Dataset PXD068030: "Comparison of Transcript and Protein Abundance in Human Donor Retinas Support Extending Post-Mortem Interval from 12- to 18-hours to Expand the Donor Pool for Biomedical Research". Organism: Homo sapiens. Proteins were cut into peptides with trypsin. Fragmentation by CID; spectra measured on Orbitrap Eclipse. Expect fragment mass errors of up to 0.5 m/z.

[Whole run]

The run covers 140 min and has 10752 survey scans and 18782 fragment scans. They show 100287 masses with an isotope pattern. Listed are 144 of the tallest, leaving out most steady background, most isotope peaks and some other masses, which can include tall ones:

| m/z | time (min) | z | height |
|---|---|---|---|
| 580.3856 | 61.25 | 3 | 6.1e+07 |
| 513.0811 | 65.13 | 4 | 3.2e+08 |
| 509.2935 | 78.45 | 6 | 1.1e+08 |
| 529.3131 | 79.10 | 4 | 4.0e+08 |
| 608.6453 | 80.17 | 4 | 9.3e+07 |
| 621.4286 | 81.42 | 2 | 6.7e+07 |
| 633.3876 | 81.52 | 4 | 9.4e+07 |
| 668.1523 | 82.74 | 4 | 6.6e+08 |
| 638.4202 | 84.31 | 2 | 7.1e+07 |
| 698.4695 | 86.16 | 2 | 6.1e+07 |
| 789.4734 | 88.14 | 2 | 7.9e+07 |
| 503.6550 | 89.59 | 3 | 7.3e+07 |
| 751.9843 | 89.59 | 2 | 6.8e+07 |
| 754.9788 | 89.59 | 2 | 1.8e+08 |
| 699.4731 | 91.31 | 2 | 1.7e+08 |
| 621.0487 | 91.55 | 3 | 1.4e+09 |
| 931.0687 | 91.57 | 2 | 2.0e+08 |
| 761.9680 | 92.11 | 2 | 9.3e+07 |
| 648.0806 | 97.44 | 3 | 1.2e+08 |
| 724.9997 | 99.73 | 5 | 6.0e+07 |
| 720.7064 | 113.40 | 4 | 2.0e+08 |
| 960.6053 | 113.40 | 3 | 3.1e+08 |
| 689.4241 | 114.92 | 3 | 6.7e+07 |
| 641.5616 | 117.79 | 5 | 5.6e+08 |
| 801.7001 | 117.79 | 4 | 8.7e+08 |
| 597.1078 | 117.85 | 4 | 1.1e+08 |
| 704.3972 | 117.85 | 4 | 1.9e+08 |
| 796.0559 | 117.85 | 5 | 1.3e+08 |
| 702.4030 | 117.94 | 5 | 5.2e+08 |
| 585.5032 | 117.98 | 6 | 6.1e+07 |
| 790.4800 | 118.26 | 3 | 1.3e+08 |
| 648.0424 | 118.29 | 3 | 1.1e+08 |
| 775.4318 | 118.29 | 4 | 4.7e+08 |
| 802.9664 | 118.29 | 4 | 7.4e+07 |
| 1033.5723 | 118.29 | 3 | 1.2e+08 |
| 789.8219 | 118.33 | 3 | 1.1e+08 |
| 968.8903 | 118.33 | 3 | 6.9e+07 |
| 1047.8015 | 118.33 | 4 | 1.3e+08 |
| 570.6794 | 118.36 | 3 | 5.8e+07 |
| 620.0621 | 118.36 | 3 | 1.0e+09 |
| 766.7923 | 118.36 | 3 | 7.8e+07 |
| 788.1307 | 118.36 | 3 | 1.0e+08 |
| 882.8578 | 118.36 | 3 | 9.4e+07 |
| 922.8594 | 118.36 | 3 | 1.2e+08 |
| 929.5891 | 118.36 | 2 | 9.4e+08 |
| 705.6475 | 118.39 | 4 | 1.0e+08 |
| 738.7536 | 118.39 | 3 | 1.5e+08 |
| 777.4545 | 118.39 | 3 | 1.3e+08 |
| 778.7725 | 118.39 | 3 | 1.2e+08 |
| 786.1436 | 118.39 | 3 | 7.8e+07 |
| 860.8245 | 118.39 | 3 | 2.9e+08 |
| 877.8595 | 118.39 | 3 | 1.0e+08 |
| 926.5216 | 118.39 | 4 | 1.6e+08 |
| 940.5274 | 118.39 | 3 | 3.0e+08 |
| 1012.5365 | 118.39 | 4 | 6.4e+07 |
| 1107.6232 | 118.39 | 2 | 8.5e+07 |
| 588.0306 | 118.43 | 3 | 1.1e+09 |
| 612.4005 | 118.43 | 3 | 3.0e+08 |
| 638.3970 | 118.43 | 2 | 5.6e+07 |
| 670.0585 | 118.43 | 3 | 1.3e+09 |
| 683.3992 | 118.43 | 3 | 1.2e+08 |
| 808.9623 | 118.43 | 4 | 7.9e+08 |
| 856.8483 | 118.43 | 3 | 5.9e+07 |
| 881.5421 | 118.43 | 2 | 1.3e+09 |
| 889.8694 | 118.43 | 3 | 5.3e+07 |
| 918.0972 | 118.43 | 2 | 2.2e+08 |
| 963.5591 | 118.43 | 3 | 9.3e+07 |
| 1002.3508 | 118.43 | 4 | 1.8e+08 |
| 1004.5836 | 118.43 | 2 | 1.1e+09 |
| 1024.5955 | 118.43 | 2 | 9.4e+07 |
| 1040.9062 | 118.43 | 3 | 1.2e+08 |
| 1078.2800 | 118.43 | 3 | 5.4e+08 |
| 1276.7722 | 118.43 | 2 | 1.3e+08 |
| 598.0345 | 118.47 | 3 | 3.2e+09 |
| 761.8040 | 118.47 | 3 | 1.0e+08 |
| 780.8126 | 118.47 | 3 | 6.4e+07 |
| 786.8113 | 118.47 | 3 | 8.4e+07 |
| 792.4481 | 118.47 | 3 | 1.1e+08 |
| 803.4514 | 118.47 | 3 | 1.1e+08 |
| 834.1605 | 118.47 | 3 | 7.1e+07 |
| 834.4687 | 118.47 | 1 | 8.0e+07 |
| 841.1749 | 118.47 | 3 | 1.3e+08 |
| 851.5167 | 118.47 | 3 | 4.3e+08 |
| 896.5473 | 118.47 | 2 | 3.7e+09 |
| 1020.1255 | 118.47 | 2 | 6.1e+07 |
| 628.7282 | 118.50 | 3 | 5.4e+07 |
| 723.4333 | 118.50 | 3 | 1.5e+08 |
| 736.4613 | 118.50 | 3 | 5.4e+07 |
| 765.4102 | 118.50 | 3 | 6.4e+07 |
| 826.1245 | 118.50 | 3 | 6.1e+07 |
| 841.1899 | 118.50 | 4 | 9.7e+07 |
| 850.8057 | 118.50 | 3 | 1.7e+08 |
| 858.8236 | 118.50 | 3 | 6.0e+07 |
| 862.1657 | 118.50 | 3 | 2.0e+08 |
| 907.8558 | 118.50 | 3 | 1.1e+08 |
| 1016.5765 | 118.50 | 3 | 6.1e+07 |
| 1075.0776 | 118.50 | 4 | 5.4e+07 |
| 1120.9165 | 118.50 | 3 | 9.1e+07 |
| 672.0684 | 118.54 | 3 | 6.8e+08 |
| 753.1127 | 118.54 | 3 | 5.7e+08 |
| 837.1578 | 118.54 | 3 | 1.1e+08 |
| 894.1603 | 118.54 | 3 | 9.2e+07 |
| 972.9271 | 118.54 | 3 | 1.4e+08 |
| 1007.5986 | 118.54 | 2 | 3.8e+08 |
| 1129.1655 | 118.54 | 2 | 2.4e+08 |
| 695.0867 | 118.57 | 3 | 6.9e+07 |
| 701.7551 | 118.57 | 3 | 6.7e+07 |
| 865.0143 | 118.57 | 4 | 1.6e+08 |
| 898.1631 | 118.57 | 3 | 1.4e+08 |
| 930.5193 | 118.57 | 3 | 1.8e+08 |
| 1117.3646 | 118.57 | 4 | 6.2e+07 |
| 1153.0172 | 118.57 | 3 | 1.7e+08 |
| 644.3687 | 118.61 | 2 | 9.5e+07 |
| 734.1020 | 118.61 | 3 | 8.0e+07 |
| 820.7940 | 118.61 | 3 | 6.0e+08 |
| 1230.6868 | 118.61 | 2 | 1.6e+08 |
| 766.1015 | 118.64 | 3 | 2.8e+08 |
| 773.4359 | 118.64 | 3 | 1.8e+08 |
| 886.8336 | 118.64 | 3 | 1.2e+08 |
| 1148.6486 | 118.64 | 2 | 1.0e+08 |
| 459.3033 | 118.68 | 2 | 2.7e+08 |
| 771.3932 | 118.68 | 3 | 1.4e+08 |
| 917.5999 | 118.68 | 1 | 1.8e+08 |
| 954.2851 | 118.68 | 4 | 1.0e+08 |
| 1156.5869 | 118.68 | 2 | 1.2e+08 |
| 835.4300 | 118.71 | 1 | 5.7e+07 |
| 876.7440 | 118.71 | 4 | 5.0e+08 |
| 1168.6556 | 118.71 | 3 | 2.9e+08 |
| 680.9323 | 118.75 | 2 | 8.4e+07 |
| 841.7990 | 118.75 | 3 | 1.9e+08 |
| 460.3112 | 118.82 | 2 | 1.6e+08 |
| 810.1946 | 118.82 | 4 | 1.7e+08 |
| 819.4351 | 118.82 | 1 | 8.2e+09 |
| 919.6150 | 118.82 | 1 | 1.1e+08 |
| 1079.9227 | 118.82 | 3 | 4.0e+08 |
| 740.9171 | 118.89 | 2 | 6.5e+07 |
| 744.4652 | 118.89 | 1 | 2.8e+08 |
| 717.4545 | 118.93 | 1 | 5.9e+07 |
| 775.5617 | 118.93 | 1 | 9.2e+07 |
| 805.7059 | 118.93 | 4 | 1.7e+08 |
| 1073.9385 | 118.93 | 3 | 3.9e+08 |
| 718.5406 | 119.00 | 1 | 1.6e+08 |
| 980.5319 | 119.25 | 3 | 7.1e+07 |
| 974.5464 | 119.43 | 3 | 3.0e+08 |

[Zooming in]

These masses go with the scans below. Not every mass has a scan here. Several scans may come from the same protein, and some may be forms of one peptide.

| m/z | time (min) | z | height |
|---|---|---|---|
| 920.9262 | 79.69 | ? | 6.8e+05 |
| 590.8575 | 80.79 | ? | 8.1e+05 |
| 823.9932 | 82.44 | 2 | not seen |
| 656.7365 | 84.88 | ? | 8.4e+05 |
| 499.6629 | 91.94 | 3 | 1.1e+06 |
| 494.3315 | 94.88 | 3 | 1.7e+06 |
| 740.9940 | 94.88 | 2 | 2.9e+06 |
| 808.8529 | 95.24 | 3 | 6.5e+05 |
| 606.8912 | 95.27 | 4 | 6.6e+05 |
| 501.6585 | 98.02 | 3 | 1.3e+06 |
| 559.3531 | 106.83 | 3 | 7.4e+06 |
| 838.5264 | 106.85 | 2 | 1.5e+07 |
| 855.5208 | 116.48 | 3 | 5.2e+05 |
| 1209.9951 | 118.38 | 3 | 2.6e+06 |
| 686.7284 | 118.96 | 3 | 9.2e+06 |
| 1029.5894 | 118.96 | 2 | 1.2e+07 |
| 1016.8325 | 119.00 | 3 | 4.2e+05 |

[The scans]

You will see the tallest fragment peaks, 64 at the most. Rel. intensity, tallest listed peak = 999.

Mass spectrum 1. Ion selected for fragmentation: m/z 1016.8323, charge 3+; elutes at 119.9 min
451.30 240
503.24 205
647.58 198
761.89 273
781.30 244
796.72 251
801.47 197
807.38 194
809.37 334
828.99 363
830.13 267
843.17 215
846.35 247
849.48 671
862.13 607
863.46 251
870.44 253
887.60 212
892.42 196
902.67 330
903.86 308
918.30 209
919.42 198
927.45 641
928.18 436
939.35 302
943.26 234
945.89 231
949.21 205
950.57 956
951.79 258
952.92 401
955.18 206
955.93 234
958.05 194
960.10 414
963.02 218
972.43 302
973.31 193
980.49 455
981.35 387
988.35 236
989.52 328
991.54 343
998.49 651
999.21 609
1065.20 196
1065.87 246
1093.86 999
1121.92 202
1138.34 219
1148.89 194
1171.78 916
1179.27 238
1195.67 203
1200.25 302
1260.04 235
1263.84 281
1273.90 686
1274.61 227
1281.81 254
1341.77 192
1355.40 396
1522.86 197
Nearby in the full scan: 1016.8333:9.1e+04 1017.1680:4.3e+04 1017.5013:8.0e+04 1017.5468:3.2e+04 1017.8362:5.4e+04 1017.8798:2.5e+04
Matched peaks: y4 = 503.24 | y8 = 863.46 | y10 = 1138.34 | b12 = 1522.86 | b15(2+) = 927.45 | b16(2+) = 955.93 | b18(2+) = 1093.86 | b19(2+) = 1121.92 | b20(2+) = 1171.78 | b21(2+) = 1200.25 | b22(2+) = 1273.90 | b23(2+) = 1355.40 | b14-H2O(2+) = 862.13 | y11 or a9 = 1195.67
Likeliest peptide: (tmtpro)-AFMEALQAGADISMIGQFGVGFYSAY (60%) / another sequence or form (40%)
Source protein: Heat shock protein HSP 90-alpha (HSP90AA1, P07900) (or a close relative), if the peptide is right

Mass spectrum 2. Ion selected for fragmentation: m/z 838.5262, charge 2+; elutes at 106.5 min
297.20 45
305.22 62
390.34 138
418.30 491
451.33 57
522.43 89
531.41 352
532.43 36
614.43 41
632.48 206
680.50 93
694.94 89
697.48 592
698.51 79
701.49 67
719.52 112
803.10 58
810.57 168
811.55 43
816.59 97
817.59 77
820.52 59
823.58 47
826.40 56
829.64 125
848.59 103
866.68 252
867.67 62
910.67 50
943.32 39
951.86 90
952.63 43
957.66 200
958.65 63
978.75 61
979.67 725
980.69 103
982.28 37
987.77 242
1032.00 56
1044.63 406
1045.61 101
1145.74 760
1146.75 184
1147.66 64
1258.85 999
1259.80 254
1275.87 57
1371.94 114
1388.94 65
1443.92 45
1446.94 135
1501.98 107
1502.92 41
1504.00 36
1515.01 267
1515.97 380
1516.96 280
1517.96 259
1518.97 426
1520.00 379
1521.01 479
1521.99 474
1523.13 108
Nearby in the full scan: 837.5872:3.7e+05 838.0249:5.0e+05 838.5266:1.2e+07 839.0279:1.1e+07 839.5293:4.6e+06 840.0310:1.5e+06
Matched peaks: y6 = 697.48 | y7 = 810.57 | y8 = 957.66 | y9 = 1044.63 | y10 = 1145.74 | y11 = 1258.85 | b1 = 418.30 | b2 = 531.41 | b3 = 632.48 | b4 = 719.52 | b5 = 866.68 | b6 = 979.67 | b9 = 1275.87 | b10 = 1388.94 | b11 = 1501.98 | y6-NH3 = 680.50 | b3-H2O = 614.43 | b4-H2O = 701.49 | b5-H2O = 848.59 | b10-NH3 = 1371.94 | a1 = 390.34 | p-H2O(2+) = 829.64 | b2 13C = 532.43 | y6 13C = 698.51 | y7 13C = 811.55 | b5 13C = 867.67 | y8 13C = 958.65 | b6 13C = 980.69 | y9 13C = 1045.61 | y10 13C = 1146.75 | y11 13C = 1259.80 | b11 13C = 1502.92
Likeliest peptide: (tmtpro)-LLTSFLPAQLLR (99%)
Source protein: Amino acid transporter heavy chain SLC3A2 (SLC3A2, P08195)

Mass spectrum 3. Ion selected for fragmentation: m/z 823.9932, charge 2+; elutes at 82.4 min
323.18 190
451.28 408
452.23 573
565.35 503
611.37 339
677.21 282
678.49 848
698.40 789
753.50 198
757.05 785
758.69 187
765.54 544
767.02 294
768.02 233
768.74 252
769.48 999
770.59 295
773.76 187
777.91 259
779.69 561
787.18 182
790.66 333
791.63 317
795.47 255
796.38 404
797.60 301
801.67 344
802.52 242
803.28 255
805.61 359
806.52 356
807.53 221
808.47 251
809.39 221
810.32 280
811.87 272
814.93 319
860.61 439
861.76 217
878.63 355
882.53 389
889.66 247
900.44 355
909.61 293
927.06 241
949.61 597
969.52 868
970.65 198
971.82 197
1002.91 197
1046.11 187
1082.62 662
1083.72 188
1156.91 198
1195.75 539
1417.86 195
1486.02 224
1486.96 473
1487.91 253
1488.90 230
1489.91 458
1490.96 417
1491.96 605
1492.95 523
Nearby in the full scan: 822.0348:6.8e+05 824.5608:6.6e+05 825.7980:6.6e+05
Matched peaks: y1 = 451.28 | y2 = 611.37 | y3 = 698.40 | y4 = 769.48 | y5 = 882.53 | y6 = 969.52 | y7 = 1082.62 | y8 = 1195.75 | b1 = 452.23 | b2 = 565.35 | b3 = 678.49 | b4 = 765.54 | b5 = 878.63 | b6 = 949.61 | b5-H2O = 860.61 | p-H2O(2+) = 814.93 | y4 13C = 770.59 | b5-H2O 13C = 861.76 | y6 13C = 970.65 | y7 13C = 1083.72
Likeliest peptide: (tmtpro)-FILSLASC(cam)K(tmtpro) (99%)
Source protein: RNA cytidine acetyltransferase (NAT10, Q9H0A0)

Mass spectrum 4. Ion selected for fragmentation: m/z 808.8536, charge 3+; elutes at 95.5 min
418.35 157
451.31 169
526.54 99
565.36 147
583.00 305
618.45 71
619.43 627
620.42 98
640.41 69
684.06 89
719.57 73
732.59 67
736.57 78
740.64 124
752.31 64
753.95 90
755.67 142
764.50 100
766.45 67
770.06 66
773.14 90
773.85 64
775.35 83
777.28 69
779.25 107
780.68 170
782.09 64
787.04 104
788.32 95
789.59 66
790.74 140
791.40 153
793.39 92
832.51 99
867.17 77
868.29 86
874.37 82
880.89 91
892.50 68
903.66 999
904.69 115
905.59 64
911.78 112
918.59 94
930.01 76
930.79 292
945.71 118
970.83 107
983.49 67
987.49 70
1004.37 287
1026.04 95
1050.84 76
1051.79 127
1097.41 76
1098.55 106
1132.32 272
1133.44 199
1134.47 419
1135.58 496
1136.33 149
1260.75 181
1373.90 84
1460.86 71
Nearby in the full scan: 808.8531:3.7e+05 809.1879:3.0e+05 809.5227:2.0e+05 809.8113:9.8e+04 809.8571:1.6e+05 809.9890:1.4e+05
Matched peaks: y1 = 451.31 | y3 = 619.43 | y4 = 1051.79 | y4(2+) = 526.54 | y5(2+) = 583.00 | y6(2+) = 640.41 | y7(2+) = 684.06 | y8(2+) = 740.64 | y12(2+) = 930.79 | y13(2+) = 1004.37 | b1 = 418.35 | b2 = 565.36 | b4 = 719.57 | b5 = 832.51 | b6 = 945.71 | b9 = 1260.75 | b10 = 1373.90 | b11(2+) = 903.66 | y3 13C = 620.42
Likeliest peptide: (tmtpro)-IFPGLILSDIK(tmtpro)PAK(tmtpro) (99%)
Source protein: Adenylate cyclase type 1 (ADCY1, Q08828)

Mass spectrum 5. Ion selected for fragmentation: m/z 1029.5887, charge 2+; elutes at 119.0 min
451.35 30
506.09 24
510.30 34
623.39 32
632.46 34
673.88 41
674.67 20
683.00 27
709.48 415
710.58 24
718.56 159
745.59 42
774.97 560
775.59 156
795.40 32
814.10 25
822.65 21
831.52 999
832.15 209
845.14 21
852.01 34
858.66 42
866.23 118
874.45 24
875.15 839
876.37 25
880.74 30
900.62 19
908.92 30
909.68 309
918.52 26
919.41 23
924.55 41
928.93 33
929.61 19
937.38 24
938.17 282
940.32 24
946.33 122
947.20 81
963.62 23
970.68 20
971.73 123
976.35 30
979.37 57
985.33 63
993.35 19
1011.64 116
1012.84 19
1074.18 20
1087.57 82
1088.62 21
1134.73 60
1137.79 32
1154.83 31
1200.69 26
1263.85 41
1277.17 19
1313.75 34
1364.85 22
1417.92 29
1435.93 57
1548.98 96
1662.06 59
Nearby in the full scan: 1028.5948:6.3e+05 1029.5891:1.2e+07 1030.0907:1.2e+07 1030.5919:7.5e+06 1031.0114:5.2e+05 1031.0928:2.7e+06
Matched peaks: y5 = 510.30 | y6 = 623.39 | y8 = 795.40 | y9 = 924.55 | y10 = 1087.57 | y11 = 1200.69 | y12 = 1313.75 | b3 = 632.46 | b4 = 745.59 | b5 = 858.66 | b6 = 971.73 | b7 = 1134.73 | b8 = 1263.85 | b9 = 1364.85 | b10 = 1435.93 | b11 = 1548.98 | b12 = 1662.06 | b10-H2O = 1417.92 | y10 13C = 1088.62
Likeliest peptide: (tmtpro)-DLVILLYETALLSSGF (90%)
Source protein: Heat shock protein HSP 90-alpha (HSP90AA1, P07900)

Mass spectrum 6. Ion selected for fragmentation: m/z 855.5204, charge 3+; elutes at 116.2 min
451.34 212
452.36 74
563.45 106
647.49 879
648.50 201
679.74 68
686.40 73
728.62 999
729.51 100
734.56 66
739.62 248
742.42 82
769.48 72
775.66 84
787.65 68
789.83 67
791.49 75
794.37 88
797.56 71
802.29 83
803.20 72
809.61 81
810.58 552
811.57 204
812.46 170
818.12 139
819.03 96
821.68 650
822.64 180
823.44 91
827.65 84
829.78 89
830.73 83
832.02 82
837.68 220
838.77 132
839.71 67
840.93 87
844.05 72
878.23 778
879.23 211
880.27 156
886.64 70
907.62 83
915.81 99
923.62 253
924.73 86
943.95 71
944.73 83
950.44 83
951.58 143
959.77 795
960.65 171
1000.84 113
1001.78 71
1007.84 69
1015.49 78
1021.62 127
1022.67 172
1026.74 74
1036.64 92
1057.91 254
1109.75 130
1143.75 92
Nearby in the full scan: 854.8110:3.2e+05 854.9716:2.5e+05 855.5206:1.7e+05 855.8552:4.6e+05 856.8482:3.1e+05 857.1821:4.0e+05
Matched peaks: y1 = 451.34 | y3 = 647.49 | y4 = 810.58 | y5 = 923.62 | y6 = 1109.75 | b4 = 787.65 | b5 = 886.64 | b8 = 1143.75 | b11(2+) = 728.62 | b12(2+) = 821.68 | b13(2+) = 878.23 | b14(2+) = 959.77 | b16(2+) = 1057.91 | b4-H2O = 769.48 | b7-H2O = 1026.74 | b8-H2O(2+) = 563.45 | y1 13C = 452.36 | y3 13C = 648.50 | y5 13C = 924.73
Likeliest peptide: (tmtpro)-LLQQVGTVAQLWIYPVK(tmtpro) (99%)
Source protein: Mitochondrial amidoxime-reducing component 1 (MTARC1, Q5VT66)

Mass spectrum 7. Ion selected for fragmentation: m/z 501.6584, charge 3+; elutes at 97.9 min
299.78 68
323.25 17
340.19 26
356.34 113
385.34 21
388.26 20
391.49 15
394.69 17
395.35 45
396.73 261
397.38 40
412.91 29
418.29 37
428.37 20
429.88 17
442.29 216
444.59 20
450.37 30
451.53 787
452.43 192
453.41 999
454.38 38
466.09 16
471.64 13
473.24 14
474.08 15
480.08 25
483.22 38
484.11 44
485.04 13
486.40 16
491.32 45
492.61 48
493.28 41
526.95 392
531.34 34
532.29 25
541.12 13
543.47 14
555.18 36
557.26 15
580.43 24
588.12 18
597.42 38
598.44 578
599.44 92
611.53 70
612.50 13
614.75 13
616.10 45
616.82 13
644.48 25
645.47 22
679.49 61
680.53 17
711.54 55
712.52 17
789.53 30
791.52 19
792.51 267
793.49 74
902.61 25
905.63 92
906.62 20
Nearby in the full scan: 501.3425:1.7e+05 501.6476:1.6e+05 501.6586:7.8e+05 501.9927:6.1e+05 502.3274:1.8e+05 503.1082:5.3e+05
Matched peaks: y1 = 451.53 | y2 = 598.44 | y2(2+) = 299.78 | y3 = 711.54 | y3(2+) = 356.34 | y4(2+) = 412.91 | b3 = 679.49 | b4 = 792.51 | b4(2+) = 396.73 | b5 = 905.63 | b5(2+) = 453.41 | b6(2+) = 526.95 | y2-H2O = 580.43 | y1 13C = 452.43 | y2 13C = 599.44 | b3 13C = 680.53 | y3 13C = 712.52 | b4 13C = 793.49 | b5 13C = 906.62
Likeliest peptide: (tmtpro)-NIFLLFK(tmtpro) (98%)
Source protein: Double-stranded RNA-specific adenosine deaminase (ADAR, P55265)

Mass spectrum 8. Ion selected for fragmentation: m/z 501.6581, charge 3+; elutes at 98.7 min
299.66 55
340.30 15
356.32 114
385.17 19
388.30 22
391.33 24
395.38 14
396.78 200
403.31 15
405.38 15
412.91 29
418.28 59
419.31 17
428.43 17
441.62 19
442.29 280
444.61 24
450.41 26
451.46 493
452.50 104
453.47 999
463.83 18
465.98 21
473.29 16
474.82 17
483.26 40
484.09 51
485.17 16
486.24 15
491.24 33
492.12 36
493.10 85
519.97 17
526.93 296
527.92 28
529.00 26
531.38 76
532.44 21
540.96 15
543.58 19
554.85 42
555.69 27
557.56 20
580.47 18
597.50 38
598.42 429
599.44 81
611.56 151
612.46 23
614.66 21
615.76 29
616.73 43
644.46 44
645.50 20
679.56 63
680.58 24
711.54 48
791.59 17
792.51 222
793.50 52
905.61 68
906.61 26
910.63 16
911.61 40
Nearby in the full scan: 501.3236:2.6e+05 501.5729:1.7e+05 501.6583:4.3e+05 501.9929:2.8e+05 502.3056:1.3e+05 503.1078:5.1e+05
The same precursor as scan 7. Recurring here: that scan's b5, b5(2+), b6(2+), y1, y2, y3, y3(2+) and y4(2+).
Matched peaks: y1 = 451.46 | y2 = 598.42 | y3 = 711.54 | y3(2+) = 356.32 | y4(2+) = 412.91 | b3 = 679.56 | b4 = 792.51 | b4(2+) = 396.78 | b5 = 905.61 | b5(2+) = 453.47 | b6(2+) = 526.93 | a1 = 391.33 | y1 13C = 452.50 | y2 13C = 599.44 | b3 13C = 680.58 | b4 13C = 793.50 | b5 13C = 906.61
Likeliest peptide: (tmtpro)-NIFLLFK(tmtpro) (99%)
Source protein: Double-stranded RNA-specific adenosine deaminase (ADAR, P55265)

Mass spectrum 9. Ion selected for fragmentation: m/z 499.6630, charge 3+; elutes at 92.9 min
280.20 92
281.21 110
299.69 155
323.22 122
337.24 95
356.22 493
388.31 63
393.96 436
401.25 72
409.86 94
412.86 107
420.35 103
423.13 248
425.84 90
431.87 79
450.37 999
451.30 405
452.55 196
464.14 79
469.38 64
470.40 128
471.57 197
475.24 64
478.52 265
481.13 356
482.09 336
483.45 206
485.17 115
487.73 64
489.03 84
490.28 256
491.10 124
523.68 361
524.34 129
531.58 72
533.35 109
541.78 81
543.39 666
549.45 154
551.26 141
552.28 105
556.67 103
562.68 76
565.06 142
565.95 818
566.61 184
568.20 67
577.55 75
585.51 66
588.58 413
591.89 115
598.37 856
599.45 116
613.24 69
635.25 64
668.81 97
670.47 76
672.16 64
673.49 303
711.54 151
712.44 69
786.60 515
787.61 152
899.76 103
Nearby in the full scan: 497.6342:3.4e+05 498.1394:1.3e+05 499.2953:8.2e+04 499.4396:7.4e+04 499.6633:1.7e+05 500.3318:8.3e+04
Matched peaks: y1 = 451.30 | y2 = 598.37 | y2(2+) = 299.69 | y3 = 711.54 | y3(2+) = 356.22 | y4(2+) = 412.86 | b4 = 673.49 | b4(2+) = 337.24 | b5 = 786.60 | b5(2+) = 393.96 | b6 = 899.76 | b6(2+) = 450.37 | b7(2+) = 523.68 | y2 13C = 599.45 | y3 13C = 712.44 | b5 13C = 787.61
Likeliest peptide: (tmtpro)-ILAAIIM(ox)K(tmtpro) (98%)
Source protein: Double-stranded RNA-specific adenosine deaminase (ADAR, P55265)

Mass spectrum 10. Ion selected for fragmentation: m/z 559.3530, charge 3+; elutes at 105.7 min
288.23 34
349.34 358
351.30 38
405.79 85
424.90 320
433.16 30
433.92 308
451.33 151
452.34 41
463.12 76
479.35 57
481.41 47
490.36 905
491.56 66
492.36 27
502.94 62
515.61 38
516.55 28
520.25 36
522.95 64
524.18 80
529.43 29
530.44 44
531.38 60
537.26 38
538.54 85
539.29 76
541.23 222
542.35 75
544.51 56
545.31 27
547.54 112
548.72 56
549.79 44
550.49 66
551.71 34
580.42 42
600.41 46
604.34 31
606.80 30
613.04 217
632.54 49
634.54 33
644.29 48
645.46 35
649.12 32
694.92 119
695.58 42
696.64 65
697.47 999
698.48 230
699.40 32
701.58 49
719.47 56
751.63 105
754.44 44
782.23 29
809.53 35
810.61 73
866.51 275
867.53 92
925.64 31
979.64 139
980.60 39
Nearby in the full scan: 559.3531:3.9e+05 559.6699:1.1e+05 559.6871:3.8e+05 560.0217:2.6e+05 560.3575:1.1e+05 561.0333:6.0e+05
Same neutral mass as scan 2, at another charge. Recurring here: that scan's b2, b3, b4, b5, b6, y6 and y7.
Matched peaks: y2 = 288.23 | y4 = 529.43 | y5 = 600.41 | y6 = 697.47 | y6(2+) = 349.34 | y7 = 810.61 | y7(2+) = 405.79 | y8(2+) = 479.35 | y9(2+) = 522.95 | b2 = 531.38 | b3 = 632.54 | b4 = 719.47 | b5 = 866.51 | b5(2+) = 433.92 | b6 = 979.64 | b6(2+) = 490.36 | b10(2+) = 694.92 | b11(2+) = 751.63 | y6 13C = 698.48 | b5 13C = 867.53 | b6 13C = 980.60
Likeliest peptide: (tmtpro)-LLTSFLPAQLLR (99%)
Source protein: Amino acid transporter heavy chain SLC3A2 (SLC3A2, P08195)

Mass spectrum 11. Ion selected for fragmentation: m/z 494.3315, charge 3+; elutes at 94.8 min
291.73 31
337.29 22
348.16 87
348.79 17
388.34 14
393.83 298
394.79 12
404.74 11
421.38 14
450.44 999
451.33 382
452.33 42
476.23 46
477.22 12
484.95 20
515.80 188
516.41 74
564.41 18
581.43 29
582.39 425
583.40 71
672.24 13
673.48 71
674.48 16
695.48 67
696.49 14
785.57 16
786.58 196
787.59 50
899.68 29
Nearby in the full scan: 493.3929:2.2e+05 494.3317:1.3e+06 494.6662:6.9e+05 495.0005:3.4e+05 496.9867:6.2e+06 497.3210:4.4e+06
Against scan 9, the neutral mass is about 15.99 Da lighter. The peaks in common include that scan's b4, b4(2+), b5, b5(2+), b6, b6(2+) and y1. Moved by the same mass, divided by the ion's charge: that scan's b7(2+) to 515.80, y2 to 582.39, y2(2+) to 291.73, y3 to 695.48, y3(2+) to 348.16.
Matched peaks: y1 = 451.33 | y2 = 582.39 | y2(2+) = 291.73 | y3 = 695.48 | y3(2+) = 348.16 | b4 = 673.48 | b4(2+) = 337.29 | b5 = 786.58 | b5(2+) = 393.83 | b6 = 899.68 | b6(2+) = 450.44 | b7(2+) = 515.80 | y1 13C = 452.33 | y2 13C = 583.40 | b4 13C = 674.48 | y3 13C = 696.49 | b5 13C = 787.59
Likeliest peptide: (tmtpro)-ILAAIIMK(tmtpro) (99%)
Source protein: Double-stranded RNA-specific adenosine deaminase (ADAR, P55265)

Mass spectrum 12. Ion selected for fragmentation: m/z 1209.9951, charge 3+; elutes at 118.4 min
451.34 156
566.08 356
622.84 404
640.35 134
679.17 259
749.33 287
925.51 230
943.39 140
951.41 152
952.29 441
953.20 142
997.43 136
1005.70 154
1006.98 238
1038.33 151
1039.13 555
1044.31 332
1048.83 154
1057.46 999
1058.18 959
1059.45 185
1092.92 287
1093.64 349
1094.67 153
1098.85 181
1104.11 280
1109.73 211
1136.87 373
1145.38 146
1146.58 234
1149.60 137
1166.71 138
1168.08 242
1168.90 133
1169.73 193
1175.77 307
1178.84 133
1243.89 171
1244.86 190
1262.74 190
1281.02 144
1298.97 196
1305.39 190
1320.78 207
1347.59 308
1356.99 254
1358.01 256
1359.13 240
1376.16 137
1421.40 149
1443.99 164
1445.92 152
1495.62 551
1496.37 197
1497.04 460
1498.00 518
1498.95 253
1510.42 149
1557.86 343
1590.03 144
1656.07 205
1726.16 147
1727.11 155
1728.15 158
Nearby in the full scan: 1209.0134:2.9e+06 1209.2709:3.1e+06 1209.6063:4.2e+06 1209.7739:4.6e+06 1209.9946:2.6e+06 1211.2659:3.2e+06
Matched peaks: y1 = 451.34 | y14(2+) = 951.41 | y16(2+) = 1057.46 | y17(2+) = 1092.92 | y18(2+) = 1136.87 | b8(2+) = 566.08 | b9 = 1243.89 | b10 = 1356.99 | b11 = 1443.99 | b20(2+) = 1168.08 | b26(2+) = 1496.37 | y11-NH3 = 1557.86 | b12-NH3 = 1498.00 | b10 13C = 1358.01 | b12-NH3 13C = 1498.95
Likeliest peptide: (tmtpro)-TVLLSIQALLSAPN(deam)PDDPLANDVAEQWK(tmtpro) (30%) / (tmtpro)-TVLLSIQALLSAPNPDDPLAN(deam)DVAEQWK(tmtpro) (10%) / another sequence or form (60%)
Same sequence; the site is what is uncertain.
Source protein: Ubiquitin-conjugating enzyme E2 N (UBE2N, P61088), if the peptide is right

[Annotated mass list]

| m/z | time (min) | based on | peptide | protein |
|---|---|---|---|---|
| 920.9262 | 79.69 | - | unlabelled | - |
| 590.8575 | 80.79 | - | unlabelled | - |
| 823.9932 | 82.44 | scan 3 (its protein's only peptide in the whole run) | (tmtpro)-FILSLASC(cam)K(tmtpro) | NAT10 (rests on one peptide) |
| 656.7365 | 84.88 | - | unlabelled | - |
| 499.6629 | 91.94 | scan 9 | (tmtpro)-ILAAIIM(ox)K(tmtpro) | ADAR |
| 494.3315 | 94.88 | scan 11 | (tmtpro)-ILAAIIMK(tmtpro) | ADAR |
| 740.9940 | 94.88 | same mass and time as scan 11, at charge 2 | (tmtpro)-ILAAIIMK(tmtpro) | ADAR |
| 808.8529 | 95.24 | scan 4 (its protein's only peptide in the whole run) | (tmtpro)-IFPGLILSDIK(tmtpro)PAK(tmtpro) | ADCY1 (rests on one peptide) |
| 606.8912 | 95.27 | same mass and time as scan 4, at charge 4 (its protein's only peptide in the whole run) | (tmtpro)-IFPGLILSDIK(tmtpro)PAK(tmtpro) | ADCY1 (rests on one peptide) |
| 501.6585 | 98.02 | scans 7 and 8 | (tmtpro)-NIFLLFK(tmtpro) | ADAR |
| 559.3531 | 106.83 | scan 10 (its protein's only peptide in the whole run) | (tmtpro)-LLTSFLPAQLLR | SLC3A2 (rests on one peptide) |
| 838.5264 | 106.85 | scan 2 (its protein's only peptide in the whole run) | (tmtpro)-LLTSFLPAQLLR | SLC3A2 (rests on one peptide) |
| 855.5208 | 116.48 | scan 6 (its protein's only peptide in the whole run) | (tmtpro)-LLQQVGTVAQLWIYPVK(tmtpro) | MTARC1 (rests on one peptide) |
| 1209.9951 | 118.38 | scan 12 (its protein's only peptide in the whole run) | (tmtpro)-TVLLSIQALLSAPN(deam)PDDPLANDVAEQWK(tmtpro) (only a guess) | UBE2N, if the peptide is right (rests on one peptide) |
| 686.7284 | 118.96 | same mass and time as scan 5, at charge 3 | (tmtpro)-DLVILLYETALLSSGF | HSP90AA1 |
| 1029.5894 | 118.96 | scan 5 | (tmtpro)-DLVILLYETALLSSGF | HSP90AA1 |
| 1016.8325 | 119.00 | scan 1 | (tmtpro)-AFMEALQAGADISMIGQFGVGFYSAY (uncertain) | HSP90AA1 (or a close relative), if the peptide is right |

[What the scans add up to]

- Scans 7, 8, 9 and 11: 2 peptides of Double-stranded RNA-specific adenosine deaminase (ADAR, P55265). These scans cover residues 868-875 and 1160-1166 of its 1226 residues.